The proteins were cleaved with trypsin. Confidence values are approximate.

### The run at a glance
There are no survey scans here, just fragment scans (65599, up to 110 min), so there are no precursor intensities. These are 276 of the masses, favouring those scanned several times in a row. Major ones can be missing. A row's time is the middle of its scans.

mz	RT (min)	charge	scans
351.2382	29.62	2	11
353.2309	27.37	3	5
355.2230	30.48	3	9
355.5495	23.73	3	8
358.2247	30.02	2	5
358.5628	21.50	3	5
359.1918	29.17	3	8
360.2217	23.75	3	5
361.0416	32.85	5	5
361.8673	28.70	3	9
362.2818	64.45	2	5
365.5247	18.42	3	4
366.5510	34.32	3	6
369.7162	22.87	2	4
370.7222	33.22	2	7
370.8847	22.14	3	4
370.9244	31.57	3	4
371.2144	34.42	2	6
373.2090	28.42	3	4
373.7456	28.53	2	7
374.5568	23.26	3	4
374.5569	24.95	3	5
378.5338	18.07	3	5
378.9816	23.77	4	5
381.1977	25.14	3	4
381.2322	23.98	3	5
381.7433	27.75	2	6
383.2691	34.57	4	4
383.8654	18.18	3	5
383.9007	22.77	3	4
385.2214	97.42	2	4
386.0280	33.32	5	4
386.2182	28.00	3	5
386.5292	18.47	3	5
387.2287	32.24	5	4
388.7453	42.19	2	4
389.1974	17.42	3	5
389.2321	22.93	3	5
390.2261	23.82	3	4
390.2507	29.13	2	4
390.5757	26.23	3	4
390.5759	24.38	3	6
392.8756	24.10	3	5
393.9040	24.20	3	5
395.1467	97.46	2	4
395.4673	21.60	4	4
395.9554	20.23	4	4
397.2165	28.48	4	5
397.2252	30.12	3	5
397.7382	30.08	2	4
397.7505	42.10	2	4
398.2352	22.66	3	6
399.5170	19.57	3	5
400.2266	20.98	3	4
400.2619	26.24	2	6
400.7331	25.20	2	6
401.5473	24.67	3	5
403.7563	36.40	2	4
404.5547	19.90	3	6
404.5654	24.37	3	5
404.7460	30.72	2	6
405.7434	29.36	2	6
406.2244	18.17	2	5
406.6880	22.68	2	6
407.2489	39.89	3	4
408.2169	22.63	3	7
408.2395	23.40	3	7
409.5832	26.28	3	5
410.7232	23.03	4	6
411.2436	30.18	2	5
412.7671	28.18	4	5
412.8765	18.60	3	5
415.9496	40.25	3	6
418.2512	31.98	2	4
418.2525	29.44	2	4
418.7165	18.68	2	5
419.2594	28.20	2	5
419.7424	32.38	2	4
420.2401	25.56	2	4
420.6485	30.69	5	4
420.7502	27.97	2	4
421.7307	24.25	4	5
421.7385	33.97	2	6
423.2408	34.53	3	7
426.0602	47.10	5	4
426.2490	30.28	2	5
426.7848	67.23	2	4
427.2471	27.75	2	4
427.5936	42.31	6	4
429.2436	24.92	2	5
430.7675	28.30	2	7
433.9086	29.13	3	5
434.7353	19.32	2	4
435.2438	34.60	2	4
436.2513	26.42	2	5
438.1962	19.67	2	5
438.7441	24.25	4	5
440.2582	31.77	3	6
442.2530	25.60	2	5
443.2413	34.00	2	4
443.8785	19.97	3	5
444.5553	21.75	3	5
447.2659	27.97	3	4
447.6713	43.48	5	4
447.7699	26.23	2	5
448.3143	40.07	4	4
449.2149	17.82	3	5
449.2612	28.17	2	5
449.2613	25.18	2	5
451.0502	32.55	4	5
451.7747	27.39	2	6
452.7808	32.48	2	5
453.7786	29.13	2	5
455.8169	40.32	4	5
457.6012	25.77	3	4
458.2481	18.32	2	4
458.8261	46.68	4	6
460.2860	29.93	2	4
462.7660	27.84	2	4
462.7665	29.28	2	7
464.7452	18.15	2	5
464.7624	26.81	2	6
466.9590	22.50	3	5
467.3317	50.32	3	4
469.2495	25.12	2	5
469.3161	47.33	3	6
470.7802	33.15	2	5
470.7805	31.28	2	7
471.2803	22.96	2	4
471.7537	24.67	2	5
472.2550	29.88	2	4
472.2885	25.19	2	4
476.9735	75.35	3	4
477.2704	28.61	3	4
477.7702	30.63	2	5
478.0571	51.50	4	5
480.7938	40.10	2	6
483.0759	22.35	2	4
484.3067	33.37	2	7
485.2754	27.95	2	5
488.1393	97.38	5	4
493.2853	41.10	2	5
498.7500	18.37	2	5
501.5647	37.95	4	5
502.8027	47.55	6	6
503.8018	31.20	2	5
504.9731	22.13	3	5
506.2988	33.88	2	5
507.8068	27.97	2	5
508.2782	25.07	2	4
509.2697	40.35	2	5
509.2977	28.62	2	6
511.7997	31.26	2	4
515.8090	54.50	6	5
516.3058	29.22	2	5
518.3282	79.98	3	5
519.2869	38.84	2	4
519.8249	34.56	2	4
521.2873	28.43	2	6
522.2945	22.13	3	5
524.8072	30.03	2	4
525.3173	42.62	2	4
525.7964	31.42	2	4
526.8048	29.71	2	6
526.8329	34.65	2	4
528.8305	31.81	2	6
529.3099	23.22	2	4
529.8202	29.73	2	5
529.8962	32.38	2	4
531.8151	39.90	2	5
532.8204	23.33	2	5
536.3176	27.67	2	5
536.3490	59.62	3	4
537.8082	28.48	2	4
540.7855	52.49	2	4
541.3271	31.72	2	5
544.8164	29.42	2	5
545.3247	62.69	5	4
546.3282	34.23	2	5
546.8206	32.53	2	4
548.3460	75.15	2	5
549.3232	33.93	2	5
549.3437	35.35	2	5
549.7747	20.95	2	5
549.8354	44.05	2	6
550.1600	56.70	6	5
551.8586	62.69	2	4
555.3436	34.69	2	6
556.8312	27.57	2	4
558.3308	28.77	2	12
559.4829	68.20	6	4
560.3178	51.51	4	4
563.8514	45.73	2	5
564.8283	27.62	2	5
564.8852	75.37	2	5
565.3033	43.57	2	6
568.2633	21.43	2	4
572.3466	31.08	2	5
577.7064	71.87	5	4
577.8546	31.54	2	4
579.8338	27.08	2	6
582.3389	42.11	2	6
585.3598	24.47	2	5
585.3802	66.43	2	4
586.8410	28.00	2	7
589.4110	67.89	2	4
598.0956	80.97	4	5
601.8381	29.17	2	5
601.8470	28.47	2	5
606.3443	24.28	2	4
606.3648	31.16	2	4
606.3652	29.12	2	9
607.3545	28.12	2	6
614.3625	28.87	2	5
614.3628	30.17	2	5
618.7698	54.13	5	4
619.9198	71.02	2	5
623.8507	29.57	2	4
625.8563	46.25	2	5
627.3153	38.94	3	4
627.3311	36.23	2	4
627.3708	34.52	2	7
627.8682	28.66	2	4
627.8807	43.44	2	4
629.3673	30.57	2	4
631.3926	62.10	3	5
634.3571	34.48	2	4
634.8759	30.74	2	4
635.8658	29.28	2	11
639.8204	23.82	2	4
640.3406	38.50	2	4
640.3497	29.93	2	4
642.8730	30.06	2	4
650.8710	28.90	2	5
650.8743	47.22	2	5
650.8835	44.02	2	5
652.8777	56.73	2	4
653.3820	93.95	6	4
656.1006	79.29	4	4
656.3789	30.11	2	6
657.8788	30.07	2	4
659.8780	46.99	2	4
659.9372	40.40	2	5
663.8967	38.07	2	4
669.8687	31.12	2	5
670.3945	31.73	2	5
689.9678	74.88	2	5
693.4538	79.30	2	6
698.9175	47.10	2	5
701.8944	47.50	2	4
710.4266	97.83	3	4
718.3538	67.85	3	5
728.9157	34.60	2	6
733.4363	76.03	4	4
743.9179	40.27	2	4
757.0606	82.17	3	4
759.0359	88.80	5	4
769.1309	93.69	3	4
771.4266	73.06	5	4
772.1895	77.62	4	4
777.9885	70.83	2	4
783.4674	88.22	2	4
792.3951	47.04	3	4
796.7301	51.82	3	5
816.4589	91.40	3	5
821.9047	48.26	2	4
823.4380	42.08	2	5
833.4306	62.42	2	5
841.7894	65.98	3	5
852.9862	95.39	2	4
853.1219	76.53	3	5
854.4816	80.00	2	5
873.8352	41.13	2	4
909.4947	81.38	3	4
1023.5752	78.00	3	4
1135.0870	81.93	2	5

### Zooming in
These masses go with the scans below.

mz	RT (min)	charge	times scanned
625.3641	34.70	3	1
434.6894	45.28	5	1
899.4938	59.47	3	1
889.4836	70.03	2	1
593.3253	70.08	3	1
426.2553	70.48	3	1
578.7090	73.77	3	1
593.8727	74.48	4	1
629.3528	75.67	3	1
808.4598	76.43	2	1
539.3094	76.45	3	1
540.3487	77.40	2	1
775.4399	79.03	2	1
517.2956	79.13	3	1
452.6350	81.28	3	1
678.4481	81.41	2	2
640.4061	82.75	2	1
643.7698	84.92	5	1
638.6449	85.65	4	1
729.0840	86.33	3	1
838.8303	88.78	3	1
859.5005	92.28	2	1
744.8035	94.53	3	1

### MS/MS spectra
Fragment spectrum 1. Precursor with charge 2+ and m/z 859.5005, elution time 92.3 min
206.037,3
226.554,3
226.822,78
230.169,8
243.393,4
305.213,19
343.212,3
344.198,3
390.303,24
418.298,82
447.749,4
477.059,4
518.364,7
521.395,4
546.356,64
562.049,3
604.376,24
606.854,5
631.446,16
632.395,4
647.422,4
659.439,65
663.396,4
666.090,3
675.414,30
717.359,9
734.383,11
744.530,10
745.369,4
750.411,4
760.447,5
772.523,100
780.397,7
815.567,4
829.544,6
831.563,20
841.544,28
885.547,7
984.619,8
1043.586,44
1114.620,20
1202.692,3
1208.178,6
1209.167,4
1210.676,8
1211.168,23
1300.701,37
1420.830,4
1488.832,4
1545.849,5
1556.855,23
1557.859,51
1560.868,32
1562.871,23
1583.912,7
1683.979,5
Matched peaks: 734.38 y6, 1043.59 y9, 1114.62 y10, 1300.70 y11, 418.30 b1, 604.38 b2, 675.41 b3, 885.55 b5, 984.62 b6, 717.36 y6-NH3, 390.30 a1, 647.42 a3, 344.20 int. PVF, 305.21 whole tag
Peptide matches:
#1 [TMTpro]-LWAPLVPVFSER, 90%

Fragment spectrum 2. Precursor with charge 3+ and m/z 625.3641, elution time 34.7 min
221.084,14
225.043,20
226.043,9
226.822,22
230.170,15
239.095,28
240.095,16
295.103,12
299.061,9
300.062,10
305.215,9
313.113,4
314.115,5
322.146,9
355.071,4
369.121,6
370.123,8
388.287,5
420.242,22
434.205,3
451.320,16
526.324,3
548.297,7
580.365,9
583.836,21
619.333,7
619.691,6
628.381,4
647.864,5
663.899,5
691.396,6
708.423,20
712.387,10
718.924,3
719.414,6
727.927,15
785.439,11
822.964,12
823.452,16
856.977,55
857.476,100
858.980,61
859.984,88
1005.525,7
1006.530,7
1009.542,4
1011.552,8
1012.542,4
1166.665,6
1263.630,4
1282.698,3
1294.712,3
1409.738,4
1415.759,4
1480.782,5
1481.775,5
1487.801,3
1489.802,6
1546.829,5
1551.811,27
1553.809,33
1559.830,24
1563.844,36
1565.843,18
Matched peaks: 451.32 y1, 580.37 y2, 708.42 y3, 823.45 y4, 628.38 y5²⁺, 663.90 y6²⁺, 727.93 y7²⁺, 420.24 b1, 548.30 b2, 619.33 b3, 526.32 b4²⁺, 1166.67 b5, 583.84 b5²⁺, 1294.71 b6, 647.86 b6²⁺, 712.39 b7²⁺, 691.40 y3-NH3, 718.92 y7-H2O²⁺, 719.41 y7-NH3²⁺, 619.69 precursor-NH3³⁺, 305.22 whole tag
Peptide matches:
#1 [TMTpro]-DQAK[TMTpro]DQEK[TMTpro], 99%

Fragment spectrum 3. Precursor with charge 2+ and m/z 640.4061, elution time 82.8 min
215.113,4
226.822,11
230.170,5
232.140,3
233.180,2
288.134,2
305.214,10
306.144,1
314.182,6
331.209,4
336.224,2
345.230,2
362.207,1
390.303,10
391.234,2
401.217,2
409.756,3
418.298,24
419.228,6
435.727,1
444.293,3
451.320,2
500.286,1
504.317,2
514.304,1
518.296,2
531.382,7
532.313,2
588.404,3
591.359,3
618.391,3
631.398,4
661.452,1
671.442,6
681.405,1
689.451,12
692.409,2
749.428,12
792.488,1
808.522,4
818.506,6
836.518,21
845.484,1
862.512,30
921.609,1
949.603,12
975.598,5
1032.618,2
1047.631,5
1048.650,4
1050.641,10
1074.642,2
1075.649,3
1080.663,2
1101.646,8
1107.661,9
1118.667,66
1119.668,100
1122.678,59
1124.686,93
Matched peaks: 232.14 y2, 331.21 y3, 444.29 y4, 591.36 y5, 692.41 y6, 749.43 y7, 862.51 y8, 418.30 b1, 531.38 b2, 588.40 b3, 689.45 b4, 836.52 b5, 949.60 b6, 215.11 y2-NH3, 314.18 y3-NH3, 845.48 y8-NH3, 671.44 b4-H2O, 818.51 b5-H2O, 390.30 a1, 661.45 a4, 808.52 a5, 921.61 a6, 631.40 precursor-H2O²⁺, 288.13 int. GTF-H2O, 306.14 int. GTF, 362.21 int. TFI, 419.23 int. IGTF, 305.21 whole tag
Peptide matches:
#1 [TMTpro]-IIGTFIVGR, 99%

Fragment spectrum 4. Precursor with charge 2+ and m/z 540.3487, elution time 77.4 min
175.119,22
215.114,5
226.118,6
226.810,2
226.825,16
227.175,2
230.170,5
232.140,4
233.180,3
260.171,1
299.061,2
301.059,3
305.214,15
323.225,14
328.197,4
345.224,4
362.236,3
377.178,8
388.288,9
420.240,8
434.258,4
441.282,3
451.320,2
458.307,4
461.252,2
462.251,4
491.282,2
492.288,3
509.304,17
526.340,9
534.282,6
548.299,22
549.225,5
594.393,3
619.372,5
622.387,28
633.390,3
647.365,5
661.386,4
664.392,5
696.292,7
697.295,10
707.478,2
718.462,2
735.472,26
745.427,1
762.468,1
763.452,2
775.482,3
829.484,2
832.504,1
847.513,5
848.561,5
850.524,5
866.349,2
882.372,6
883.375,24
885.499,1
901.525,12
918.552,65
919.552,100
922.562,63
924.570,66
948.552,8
Matched peaks: 175.12 y1, 232.14 y2, 345.22 y3, 458.31 y4, 718.46 y6, 362.24 b1, 509.30 b2, 622.39 b3, 735.47 b4, 848.56 b5, 215.11 y2-NH3, 328.20 y3-NH3, 441.28 y4-NH3, 594.39 a3, 707.48 a4, 305.21 whole tag
Peptide matches:
#1 [TMTpro]-GFILLGR, 99%

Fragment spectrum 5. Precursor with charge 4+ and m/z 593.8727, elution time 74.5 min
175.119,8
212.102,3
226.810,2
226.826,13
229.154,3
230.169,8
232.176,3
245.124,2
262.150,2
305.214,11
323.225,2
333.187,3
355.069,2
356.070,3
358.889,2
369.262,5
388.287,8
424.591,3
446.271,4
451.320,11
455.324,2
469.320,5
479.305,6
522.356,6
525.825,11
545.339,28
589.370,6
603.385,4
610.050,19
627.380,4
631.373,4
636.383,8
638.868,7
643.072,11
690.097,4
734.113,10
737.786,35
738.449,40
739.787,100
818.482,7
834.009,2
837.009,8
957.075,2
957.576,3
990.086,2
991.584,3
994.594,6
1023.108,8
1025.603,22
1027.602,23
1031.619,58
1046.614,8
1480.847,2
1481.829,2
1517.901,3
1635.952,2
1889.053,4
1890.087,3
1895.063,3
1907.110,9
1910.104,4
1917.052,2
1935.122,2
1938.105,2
Matched peaks: 175.12 y1, 262.15 y2, 333.19 y3, 446.27 y4, 545.34 y5, 603.39 y8²⁺, 1635.95 y12, 818.48 y12²⁺, 369.26 b1²⁺, 469.32 b3²⁺, 610.05 b8³⁺, 643.07 b9³⁺, 245.12 y2-NH3, 589.37 precursor-H2O⁴⁺, 305.21 whole tag
Peptide matches:
#1 [TMTpro]-K[TMTpro]SLTEIK[TMTpro]DVLASR, 99%

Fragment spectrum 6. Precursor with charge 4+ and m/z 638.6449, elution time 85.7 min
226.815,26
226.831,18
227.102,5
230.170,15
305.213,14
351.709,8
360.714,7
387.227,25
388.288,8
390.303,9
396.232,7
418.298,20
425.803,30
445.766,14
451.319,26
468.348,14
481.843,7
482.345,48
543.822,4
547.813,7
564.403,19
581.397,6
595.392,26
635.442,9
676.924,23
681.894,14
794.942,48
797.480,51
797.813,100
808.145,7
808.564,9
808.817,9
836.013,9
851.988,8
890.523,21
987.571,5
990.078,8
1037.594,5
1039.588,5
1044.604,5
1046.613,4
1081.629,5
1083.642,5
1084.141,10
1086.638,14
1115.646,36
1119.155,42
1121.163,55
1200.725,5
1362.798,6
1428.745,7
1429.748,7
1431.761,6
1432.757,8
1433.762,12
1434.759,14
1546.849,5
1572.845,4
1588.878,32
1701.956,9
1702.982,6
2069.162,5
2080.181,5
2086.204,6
Matched peaks: 1086.64 y7, 543.82 y7²⁺, 681.89 y9²⁺, 1588.88 y11, 794.94 y11²⁺, 1701.96 y12, 418.30 b1, 425.80 b2²⁺, 482.35 b3²⁺, 595.39 b5²⁺, 676.92 b6²⁺, 390.30 a1, 305.21 whole tag
Peptide matches:
#1 [TMTpro]-IK[TMTpro]LPEYLGFFAGK[TMTpro]R, 90%

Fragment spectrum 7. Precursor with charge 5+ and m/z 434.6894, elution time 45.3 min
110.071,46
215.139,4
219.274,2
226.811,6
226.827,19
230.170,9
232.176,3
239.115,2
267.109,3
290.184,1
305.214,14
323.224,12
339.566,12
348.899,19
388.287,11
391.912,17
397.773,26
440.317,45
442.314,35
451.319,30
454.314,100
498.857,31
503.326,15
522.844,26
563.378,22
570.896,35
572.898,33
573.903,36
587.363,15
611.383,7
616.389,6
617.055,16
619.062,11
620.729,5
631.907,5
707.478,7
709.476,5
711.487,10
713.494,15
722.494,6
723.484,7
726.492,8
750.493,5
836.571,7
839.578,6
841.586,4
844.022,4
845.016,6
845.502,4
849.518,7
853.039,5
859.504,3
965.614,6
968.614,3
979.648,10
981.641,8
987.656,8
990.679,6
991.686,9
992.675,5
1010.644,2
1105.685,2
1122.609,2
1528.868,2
Matched peaks: 451.32 y1, 442.31 y2²⁺, 498.86 y3²⁺, 563.38 y4²⁺, 631.91 y5²⁺, 397.77 b2²⁺, 454.31 b3²⁺, 522.84 b4²⁺, 348.90 b4³⁺, 587.36 b5²⁺, 391.91 b5³⁺, 239.12 int. HE-CO, 267.11 int. HE, 110.07 Imm-H, 305.21 whole tag
Peptide matches:
#1 [TMTpro]-K[TMTpro]GLHEIK[TMTpro]K[TMTpro], 99%

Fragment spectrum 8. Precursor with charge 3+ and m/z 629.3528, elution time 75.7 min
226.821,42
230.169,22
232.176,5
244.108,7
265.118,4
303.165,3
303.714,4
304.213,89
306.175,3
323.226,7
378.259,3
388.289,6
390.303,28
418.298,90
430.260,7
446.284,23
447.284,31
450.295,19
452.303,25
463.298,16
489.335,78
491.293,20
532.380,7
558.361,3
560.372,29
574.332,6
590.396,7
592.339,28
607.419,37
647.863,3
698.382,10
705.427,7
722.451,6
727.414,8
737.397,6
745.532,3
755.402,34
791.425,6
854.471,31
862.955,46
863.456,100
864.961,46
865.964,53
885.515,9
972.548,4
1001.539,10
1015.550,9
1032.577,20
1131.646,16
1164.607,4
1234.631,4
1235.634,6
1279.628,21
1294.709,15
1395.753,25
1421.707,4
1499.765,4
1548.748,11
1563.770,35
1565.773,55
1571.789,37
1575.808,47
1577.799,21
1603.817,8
Matched peaks: 607.42 y2, 304.21 y2²⁺, 722.45 y3, 885.52 y4, 1032.58 y5, 1131.65 y6, 1294.71 y7, 647.86 y7²⁺, 1395.75 y8, 698.38 y8²⁺, 491.29 b1, 592.34 b2, 755.40 b3, 854.47 b4, 1001.54 b5, 1164.61 b6, 1279.63 b7, 590.40 y2-NH3, 705.43 y3-NH3, 1015.55 y5-NH3, 574.33 b2-H2O, 737.40 b3-H2O, 463.30 a1, 727.41 a3
Peptide matches:
#1 [TMTpro]-WTYVFYDK[TMTpro]R, 99%

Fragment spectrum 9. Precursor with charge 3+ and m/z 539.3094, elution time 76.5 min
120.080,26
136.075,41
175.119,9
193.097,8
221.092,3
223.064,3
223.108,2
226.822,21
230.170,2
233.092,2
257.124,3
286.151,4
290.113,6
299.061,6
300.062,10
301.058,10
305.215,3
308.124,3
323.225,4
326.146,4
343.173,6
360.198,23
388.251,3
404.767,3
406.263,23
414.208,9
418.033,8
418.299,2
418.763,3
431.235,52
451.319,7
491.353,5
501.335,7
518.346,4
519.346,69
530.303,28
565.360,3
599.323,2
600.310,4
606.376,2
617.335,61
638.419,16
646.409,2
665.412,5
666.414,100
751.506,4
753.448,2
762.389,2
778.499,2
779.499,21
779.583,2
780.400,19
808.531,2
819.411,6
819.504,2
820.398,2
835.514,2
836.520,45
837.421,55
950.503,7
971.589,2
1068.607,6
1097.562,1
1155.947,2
Matched peaks: 175.12 y1, 360.20 y3, 431.24 y4, 530.30 y5, 617.34 y6, 780.40 y7, 837.42 y8, 950.50 y9, 1097.56 y10, 406.26 b1, 519.35 b2, 666.41 b3, 779.50 b4, 836.52 b5, 286.15 y2-NH3, 343.17 y3-NH3, 414.21 y4-NH3, 599.32 y6-H2O, 600.31 y6-NH3, 762.39 y7-H2O, 819.41 y8-H2O, 820.40 y8-NH3, 501.34 b2-H2O, 1068.61 b7-H2O, 491.35 a2, 638.42 a3, 751.51 a4, 193.10 int. GY-CO, 221.09 int. GY, 257.12 int. AGQ, 290.11 int. GYS-H2O, 308.12 int. GYS, 120.08 Imm-F, 136.08 Imm-Y, 305.22 whole tag
Peptide matches:
#1 [TMTpro]-TLFLGYSVAGQR, 99%

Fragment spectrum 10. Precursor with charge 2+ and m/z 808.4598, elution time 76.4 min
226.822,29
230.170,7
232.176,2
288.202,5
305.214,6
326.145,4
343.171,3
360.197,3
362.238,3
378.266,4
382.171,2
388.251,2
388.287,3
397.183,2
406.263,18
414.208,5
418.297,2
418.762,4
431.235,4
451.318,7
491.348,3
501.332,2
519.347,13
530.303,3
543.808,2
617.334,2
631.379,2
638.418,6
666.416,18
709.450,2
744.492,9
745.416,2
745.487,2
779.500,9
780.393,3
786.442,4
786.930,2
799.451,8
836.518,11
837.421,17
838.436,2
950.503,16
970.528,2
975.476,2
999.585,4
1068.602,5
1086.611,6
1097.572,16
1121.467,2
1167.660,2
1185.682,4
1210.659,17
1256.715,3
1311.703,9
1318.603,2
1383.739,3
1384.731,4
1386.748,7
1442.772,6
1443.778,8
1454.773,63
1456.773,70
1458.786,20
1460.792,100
Same neutral mass as scan 9, at another charge and at about the same time. The peaks in common include scan 9's y3, y4, y5, y6, y7, y8, y9 and y10.
Matched peaks: 360.20 y3, 431.24 y4, 530.30 y5, 617.33 y6, 780.39 y7, 837.42 y8, 950.50 y9, 1097.57 y10, 1210.66 y11, 406.26 b1, 519.35 b2, 666.42 b3, 779.50 b4, 836.52 b5, 999.59 b6, 1086.61 b7, 1185.68 b8, 1256.72 b9, 343.17 y3-NH3, 414.21 y4-NH3, 501.33 b2-H2O, 1068.60 b7-H2O, 1167.66 b8-H2O, 378.27 a1, 491.35 a2, 638.42 a3, 799.45 precursor-H2O²⁺, 305.21 whole tag
Peptide matches:
#1 [TMTpro]-TLFLGYSVAGQR, 99%

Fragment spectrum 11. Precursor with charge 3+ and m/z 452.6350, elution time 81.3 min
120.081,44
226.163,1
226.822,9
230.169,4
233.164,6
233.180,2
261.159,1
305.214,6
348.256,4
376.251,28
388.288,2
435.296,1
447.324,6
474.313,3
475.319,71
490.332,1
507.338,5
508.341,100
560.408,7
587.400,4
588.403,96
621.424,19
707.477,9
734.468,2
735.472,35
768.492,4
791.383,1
Matched peaks: 226.16 y1²⁺, 508.34 y2, 621.42 y3, 768.49 y4, 376.25 b1, 475.32 b2, 588.40 b3, 735.47 b4, 490.33 y2-H2O, 348.26 a1, 447.32 a2, 560.41 a3, 707.48 a4, 233.16 int. LF-CO, 261.16 int. LF, 120.08 Imm-F, 305.21 whole tag
Peptide matches:
#1 [TMTpro]-AVLFLGK[TMTpro], 99%

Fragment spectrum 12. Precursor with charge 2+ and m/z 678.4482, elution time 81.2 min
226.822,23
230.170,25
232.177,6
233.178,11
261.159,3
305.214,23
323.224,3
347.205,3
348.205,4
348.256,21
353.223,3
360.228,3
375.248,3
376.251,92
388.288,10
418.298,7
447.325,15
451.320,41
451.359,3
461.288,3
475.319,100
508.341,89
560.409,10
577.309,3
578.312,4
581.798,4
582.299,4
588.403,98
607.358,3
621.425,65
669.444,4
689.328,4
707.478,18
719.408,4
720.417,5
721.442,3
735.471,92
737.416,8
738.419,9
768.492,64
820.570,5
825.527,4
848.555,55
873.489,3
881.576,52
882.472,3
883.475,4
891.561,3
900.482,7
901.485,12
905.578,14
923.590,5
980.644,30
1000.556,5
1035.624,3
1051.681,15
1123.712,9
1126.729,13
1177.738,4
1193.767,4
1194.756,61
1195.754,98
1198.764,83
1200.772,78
The same neutral mass as scan 11, at another charge and at about the same time. Shared peaks include that scan's b1, b2, b3, b4, y2, y3 and y4.
Matched peaks: 451.32 y1, 508.34 y2, 621.43 y3, 768.49 y4, 881.58 y5, 980.64 y6, 376.25 b1, 475.32 b2, 588.40 b3, 735.47 b4, 848.56 b5, 905.58 b6, 348.26 a1, 447.33 a2, 560.41 a3, 707.48 a4, 669.44 precursor-H2O²⁺, 261.16 int. LF, 360.23 int. VLF, 305.21 whole tag
Peptide matches:
#1 [TMTpro]-AVLFLGK[TMTpro], 99%

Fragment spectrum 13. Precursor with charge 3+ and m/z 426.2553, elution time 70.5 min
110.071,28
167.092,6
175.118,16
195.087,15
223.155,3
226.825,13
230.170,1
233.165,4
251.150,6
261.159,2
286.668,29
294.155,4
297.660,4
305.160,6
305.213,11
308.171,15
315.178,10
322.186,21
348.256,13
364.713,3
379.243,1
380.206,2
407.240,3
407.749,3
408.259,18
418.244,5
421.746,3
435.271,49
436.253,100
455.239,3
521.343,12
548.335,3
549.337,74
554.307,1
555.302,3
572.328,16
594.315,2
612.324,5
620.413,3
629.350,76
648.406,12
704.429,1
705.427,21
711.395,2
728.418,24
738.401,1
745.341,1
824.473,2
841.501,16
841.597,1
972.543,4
Matched peaks: 175.12 y1, 322.19 y2, 435.27 y3, 572.33 y4, 286.67 y4²⁺, 629.35 y5, 315.18 y5²⁺, 728.42 y6, 364.71 y6²⁺, 841.50 y7, 436.25 b1, 549.34 b2, 648.41 b3, 705.43 b4, 421.75 b5²⁺, 305.16 y2-NH3, 418.24 y3-NH3, 555.30 y4-NH3, 612.32 y5-NH3, 711.40 y6-NH3, 824.47 b5-H2O, 408.26 a1, 521.34 a2, 620.41 a3, 167.09 int. GH-CO, 195.09 int. GH, 223.16 int. HL-CO, 233.17 int. LF-CO, 251.15 int. HL, 261.16 int. LF, 294.16 int. VGH, 308.17 int. GHL, 407.24 int. LVGH, 455.24 int. GHLF, 110.07 Imm-H, 305.21 whole tag
Peptide matches:
#1 [TMTpro]-MLVGHLFR, 99%

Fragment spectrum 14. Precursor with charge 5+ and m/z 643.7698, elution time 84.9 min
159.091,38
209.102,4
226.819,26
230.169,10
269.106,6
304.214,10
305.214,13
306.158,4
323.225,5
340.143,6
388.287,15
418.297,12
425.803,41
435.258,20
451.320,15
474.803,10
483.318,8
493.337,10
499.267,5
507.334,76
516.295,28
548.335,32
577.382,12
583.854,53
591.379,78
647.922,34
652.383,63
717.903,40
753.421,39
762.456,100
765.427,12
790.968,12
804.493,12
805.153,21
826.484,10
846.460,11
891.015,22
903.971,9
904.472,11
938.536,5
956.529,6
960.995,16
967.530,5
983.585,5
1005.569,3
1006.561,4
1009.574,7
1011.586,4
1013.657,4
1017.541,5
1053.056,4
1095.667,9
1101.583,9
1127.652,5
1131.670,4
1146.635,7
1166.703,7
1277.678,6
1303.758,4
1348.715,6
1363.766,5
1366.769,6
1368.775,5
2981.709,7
Matched peaks: 306.16 y2, 516.30 y4, 474.80 y5²⁺, 1095.67 y6, 548.34 y6²⁺, 1166.70 y7, 583.85 y7²⁺, 1303.76 y8, 652.38 y8²⁺, 435.26 y8³⁺, 717.90 y9²⁺, 753.42 y10²⁺, 846.46 y11²⁺, 903.97 y12²⁺, 961.00 y13²⁺, 1017.54 y14²⁺, 1053.06 y15²⁺, 1101.58 y16²⁺, 418.30 b1, 425.80 b2²⁺, 1013.66 b3, 507.33 b3²⁺, 591.38 b5²⁺, 647.92 b6²⁺, 762.46 b8²⁺, 891.02 b10²⁺, 956.53 b11²⁺, 499.27 y4-NH3, 209.10 int. HA, 269.11 int. MH, 340.14 int. AMH, 159.09 Imm-W, 305.21 whole tag, 904.47 y12²⁺ 13C
Peptide matches:
#1 [TMTpro]-LK[TMTpro]YPALNDWAMHAFK[TMTpro]PIMR, 99%

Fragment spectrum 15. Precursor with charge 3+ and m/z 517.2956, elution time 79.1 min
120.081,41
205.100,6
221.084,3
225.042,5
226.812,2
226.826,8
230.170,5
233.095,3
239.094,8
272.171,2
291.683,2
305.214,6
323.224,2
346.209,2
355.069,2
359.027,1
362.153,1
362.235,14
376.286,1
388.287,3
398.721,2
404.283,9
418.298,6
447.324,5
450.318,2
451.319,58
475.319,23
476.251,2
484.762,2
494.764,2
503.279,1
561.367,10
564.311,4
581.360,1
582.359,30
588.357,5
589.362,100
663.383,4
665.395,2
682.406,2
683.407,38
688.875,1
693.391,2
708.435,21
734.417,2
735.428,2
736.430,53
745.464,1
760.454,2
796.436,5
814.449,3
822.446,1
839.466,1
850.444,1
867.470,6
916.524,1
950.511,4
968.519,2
Matched peaks: 451.32 y1, 582.36 y2, 291.68 y2²⁺, 683.41 y3, 814.45 y4, 362.24 b1, 475.32 b2, 589.36 b3, 736.43 b4, 867.47 b5, 968.52 b6, 665.40 y3-H2O, 796.44 y4-H2O, 398.72 y4-H2O²⁺, 850.44 b5-NH3, 950.51 b6-H2O, 447.32 a2, 561.37 a3, 708.44 a4, 205.10 int. MT-CO, 233.10 int. MT, 120.08 Imm-F, 305.21 whole tag
Peptide matches:
#1 [TMTpro]-GLNFMTMK[TMTpro], 99%

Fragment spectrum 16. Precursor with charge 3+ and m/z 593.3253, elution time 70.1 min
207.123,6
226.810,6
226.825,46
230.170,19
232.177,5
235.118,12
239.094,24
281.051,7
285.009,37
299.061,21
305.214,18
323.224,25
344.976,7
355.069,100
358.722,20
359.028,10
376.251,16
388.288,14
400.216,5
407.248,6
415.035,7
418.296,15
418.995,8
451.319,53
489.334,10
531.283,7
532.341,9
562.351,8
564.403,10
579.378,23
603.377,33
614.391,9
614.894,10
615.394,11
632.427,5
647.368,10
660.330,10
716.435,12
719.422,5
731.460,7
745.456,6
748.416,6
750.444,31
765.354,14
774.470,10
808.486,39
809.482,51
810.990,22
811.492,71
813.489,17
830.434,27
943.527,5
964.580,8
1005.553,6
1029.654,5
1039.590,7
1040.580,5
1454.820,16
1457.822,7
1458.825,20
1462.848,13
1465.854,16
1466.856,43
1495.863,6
Matched peaks: 531.28 y4, 660.33 y5, 830.43 y7, 943.53 y8, 418.30 b1, 532.34 b2, 647.37 b3, 748.42 b4, 1005.55 b7, 305.21 whole tag
Peptide matches:
#1 [TMTpro]-LNDTSIGIELENR, 90%
Likely interfering peptide: [TMTpro]-ALNFLTPHQK[TMTpro]/3 at m/z 593.03, with 451.32 y1, 489.33 b2, 579.38 y2, 603.38 b3, 716.44 y3, 750.44 b4, 813.49 y4, 964.58 b6

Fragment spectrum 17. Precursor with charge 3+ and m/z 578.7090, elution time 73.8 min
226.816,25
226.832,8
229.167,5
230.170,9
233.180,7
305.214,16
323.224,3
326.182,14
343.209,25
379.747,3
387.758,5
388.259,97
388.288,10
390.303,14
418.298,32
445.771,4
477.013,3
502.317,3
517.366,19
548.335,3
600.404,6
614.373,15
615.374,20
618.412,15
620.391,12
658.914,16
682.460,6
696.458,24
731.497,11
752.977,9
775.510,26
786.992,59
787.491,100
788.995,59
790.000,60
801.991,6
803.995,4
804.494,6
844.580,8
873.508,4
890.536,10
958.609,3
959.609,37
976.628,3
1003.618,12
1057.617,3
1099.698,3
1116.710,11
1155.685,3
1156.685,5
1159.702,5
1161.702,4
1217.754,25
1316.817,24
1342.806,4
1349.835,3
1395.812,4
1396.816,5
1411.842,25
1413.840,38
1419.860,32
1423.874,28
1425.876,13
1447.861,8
Matched peaks: 343.21 y3, 775.51 y4, 388.26 y4²⁺, 890.54 y5, 445.77 y5²⁺, 1003.62 y6, 502.32 y6²⁺, 1116.71 y7, 1217.75 y8, 1316.82 y9, 658.91 y9²⁺, 418.30 b1, 517.37 b2, 618.41 b3, 731.50 b4, 844.58 b5, 959.61 b6, 696.46 b7²⁺, 326.18 y3-NH3, 379.75 y4-NH3²⁺, 873.51 y5-NH3, 600.40 b3-H2O, 390.30 a1, 548.34 int. DK[TMTpro], 305.21 whole tag
Peptide matches:
#1 [TMTpro]-IVTLLDK[TMTpro]PAR, 99%

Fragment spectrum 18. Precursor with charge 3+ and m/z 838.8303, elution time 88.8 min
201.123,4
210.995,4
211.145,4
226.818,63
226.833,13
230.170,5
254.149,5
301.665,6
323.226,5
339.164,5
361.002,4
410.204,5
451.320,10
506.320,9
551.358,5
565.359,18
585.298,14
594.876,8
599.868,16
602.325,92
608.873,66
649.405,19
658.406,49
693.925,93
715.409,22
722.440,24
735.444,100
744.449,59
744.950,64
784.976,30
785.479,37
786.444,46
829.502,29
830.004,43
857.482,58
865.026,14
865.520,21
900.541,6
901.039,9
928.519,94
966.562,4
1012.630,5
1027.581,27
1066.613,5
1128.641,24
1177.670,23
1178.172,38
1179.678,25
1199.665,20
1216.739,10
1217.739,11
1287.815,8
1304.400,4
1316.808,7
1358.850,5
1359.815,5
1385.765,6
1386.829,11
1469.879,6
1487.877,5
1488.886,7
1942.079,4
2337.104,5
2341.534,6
Matched peaks: 602.33 y6, 301.67 y6²⁺, 715.41 y7, 786.44 y8, 857.48 y9, 928.52 y10, 1027.58 y11, 1128.64 y12, 1199.67 y13, 1385.77 y15, 565.36 b7²⁺, 1216.74 b8, 608.87 b8²⁺, 658.41 b9²⁺, 693.93 b10²⁺, 1487.88 b11, 744.45 b11²⁺, 829.50 b13²⁺, 865.03 b14²⁺, 900.54 b15²⁺, 585.30 y6-NH3, 506.32 b6-NH3²⁺, 599.87 b8-H2O²⁺, 649.41 b9-H2O²⁺, 1469.88 b11-H2O, 735.44 b11-H2O²⁺, 784.98 b12-H2O²⁺, 201.12 int. TV, 211.15 int. PI, 744.95 b11²⁺ 13C, 785.48 b12-H2O²⁺ 13C, 830.00 b13²⁺ 13C, 865.52 b14²⁺ 13C, 901.04 b15²⁺ 13C, 1217.74 b8 13C, 1488.89 b11 13C
Peptide matches:
#1 [TMTpro]-LRPILMTSVATVAAAIPSATAR, 90%

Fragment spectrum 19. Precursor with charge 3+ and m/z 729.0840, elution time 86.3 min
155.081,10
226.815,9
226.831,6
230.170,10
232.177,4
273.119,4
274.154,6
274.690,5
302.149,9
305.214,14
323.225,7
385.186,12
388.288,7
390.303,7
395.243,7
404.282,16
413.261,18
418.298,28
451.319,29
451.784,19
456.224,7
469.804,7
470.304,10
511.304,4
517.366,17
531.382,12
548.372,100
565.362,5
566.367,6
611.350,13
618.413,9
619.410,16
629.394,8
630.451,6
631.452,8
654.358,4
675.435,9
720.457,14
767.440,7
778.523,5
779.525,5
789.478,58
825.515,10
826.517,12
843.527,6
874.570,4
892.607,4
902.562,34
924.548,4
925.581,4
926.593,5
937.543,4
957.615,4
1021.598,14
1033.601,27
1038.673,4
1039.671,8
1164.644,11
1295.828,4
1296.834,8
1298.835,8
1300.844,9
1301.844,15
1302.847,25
Matched peaks: 451.32 y1, 548.37 y2, 274.69 y2²⁺, 619.41 y3, 720.46 y4, 924.55 y6, 1021.60 y7, 511.30 y7²⁺, 404.28 b1, 517.37 b2, 618.41 b3, 675.44 b4, 789.48 b5, 902.56 b6, 1033.60 b7, 1164.64 b8, 874.57 a6, 155.08 int. PG, 273.12 int. TGN, 302.15 int. PGF, 305.21 whole tag
Peptide matches:
#1 [TMTpro]-VITGNLMMPGFTAPK[TMTpro], 99%

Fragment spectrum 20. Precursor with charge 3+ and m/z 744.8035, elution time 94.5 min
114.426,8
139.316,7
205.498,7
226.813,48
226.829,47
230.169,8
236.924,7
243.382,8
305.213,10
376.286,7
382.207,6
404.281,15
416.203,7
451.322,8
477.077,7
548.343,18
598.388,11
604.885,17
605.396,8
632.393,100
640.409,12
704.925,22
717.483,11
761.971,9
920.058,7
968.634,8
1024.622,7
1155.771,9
Matched peaks: 451.32 y1, 598.39 y2, 1024.62 y6, 548.34 b4²⁺, 604.89 b5²⁺, 640.41 b6²⁺, 704.93 b7²⁺, 305.21 whole tag
Peptide matches:
#1 [TMTpro]-MK[TMTpro]NLIAELLFK[TMTpro], 95%

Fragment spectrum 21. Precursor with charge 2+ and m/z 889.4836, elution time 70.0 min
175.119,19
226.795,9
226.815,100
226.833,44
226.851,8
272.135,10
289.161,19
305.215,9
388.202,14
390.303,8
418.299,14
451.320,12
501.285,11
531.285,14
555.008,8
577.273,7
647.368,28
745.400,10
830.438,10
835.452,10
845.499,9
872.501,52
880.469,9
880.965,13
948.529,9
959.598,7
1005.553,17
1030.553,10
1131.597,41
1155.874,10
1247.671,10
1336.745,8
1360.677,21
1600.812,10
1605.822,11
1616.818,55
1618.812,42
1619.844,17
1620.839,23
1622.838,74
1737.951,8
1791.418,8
The same neutral mass as scan 16, in a different charge state and at about the same time. The peaks in common include that scan's b1, b3, b7, y4 and y7.
Matched peaks: 175.12 y1, 289.16 y2, 531.29 y4, 830.44 y7, 1030.55 y9, 1131.60 y10, 1360.68 y12, 418.30 b1, 647.37 b3, 835.45 b5, 948.53 b6, 1005.55 b7, 1247.67 b9, 272.14 y2-NH3, 390.30 a1, 880.47 precursor-H2O²⁺, 880.97 precursor-NH3²⁺, 305.22 whole tag
Peptide matches:
#1 [TMTpro]-LNDTSIGIELENR, 99%

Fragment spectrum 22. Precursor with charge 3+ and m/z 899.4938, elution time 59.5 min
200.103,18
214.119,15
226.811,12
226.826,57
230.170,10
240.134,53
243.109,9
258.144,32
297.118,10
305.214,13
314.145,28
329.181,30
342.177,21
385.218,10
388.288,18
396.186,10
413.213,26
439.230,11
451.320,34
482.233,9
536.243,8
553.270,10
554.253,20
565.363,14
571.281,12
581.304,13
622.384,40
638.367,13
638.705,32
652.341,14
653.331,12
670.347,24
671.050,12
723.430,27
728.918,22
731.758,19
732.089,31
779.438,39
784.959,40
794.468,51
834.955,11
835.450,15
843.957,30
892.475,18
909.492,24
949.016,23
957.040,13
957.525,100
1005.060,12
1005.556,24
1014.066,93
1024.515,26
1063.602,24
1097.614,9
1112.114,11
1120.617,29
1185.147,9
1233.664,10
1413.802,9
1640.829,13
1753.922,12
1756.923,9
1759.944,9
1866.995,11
Matched peaks: 451.32 y1, 565.36 y2, 622.38 y3, 723.43 y4, 794.47 y5, 909.49 y6, 1024.52 y7, 728.92 y8²⁺, 779.44 y9²⁺, 843.96 y10²⁺, 957.53 y12²⁺, 1014.07 y13²⁺, 1063.60 y14²⁺, 1120.62 y15²⁺, 258.14 b3, 329.18 b4, 571.28 b6, 670.35 b7, 892.48 y6-NH3, 834.96 y10-H2O²⁺, 835.45 y10-NH3²⁺, 949.02 y12-NH3²⁺, 1005.06 y13-H2O²⁺, 1005.56 y13-NH3²⁺, 1112.11 y15-NH3²⁺, 240.13 b3-H2O, 439.23 b5-H2O, 553.27 b6-H2O, 554.25 b6-NH3, 652.34 b7-H2O, 653.33 b7-NH3, 200.10 int. AQ, 214.12 int. NV, 243.11 int. QN, 314.15 int. AQN, 342.18 int. QNV, 413.21 int. VAQN, 305.21 whole tag
Peptide matches:
#1 ASVAQNVILNETK[TMTpro]DDATGNK[TMTpro], 99%

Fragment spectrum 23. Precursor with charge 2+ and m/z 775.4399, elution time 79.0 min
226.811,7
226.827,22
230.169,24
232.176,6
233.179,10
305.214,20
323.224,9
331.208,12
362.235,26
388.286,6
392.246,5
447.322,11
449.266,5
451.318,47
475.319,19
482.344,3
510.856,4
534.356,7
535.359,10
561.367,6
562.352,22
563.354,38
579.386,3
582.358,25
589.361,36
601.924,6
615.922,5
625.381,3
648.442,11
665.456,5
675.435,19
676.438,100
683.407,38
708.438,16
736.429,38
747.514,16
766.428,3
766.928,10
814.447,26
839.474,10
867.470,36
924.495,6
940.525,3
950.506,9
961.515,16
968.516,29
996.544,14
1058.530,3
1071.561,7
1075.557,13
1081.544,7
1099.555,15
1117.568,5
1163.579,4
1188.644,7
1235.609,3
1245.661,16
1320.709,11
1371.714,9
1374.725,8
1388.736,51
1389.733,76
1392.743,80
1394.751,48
The same neutral mass as scan 15, at another charge and at about the same time. Shared peaks include scan 15's b3, b4, b5, b6, y1, y2, y3 and y4.
Matched peaks: 451.32 y1, 582.36 y2, 683.41 y3, 814.45 y4, 961.52 y5, 1075.56 y6, 1188.64 y7, 362.24 b1, 475.32 b2, 589.36 b3, 736.43 b4, 867.47 b5, 968.52 b6, 1099.56 b7, 1058.53 y6-NH3, 950.51 b6-H2O, 1081.54 b7-H2O, 447.32 a2, 561.37 a3, 708.44 a4, 839.47 a5, 940.53 a6, 1071.56 a7, 766.43 precursor-H2O²⁺, 766.93 precursor-NH3²⁺, 305.21 whole tag
Peptide matches:
#1 [TMTpro]-GLNFMTMK[TMTpro], 99%

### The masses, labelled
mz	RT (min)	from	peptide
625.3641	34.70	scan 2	[TMTpro]-DQAK[TMTpro]DQEK[TMTpro]
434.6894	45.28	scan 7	[TMTpro]-K[TMTpro]GLHEIK[TMTpro]K[TMTpro]
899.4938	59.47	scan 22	ASVAQNVILNETK[TMTpro]DDATGNK[TMTpro]
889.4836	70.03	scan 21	[TMTpro]-LNDTSIGIELENR
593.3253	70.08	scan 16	[TMTpro]-LNDTSIGIELENR
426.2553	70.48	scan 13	[TMTpro]-MLVGHLFR
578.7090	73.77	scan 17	[TMTpro]-IVTLLDK[TMTpro]PAR
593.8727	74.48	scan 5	[TMTpro]-K[TMTpro]SLTEIK[TMTpro]DVLASR
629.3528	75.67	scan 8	[TMTpro]-WTYVFYDK[TMTpro]R
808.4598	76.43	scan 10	[TMTpro]-TLFLGYSVAGQR
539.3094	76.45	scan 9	[TMTpro]-TLFLGYSVAGQR
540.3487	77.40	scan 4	[TMTpro]-GFILLGR
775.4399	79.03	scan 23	[TMTpro]-GLNFMTMK[TMTpro]
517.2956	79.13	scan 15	[TMTpro]-GLNFMTMK[TMTpro]
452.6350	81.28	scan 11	[TMTpro]-AVLFLGK[TMTpro]
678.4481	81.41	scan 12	[TMTpro]-AVLFLGK[TMTpro]
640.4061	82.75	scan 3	[TMTpro]-IIGTFIVGR
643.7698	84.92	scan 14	[TMTpro]-LK[TMTpro]YPALNDWAMHAFK[TMTpro]PIMR
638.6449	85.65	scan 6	[TMTpro]-IK[TMTpro]LPEYLGFFAGK[TMTpro]R
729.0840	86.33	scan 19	[TMTpro]-VITGNLMMPGFTAPK[TMTpro]
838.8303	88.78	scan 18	[TMTpro]-LRPILMTSVATVAAAIPSATAR
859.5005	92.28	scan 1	[TMTpro]-LWAPLVPVFSER
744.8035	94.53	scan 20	[TMTpro]-MK[TMTpro]NLIAELLFK[TMTpro]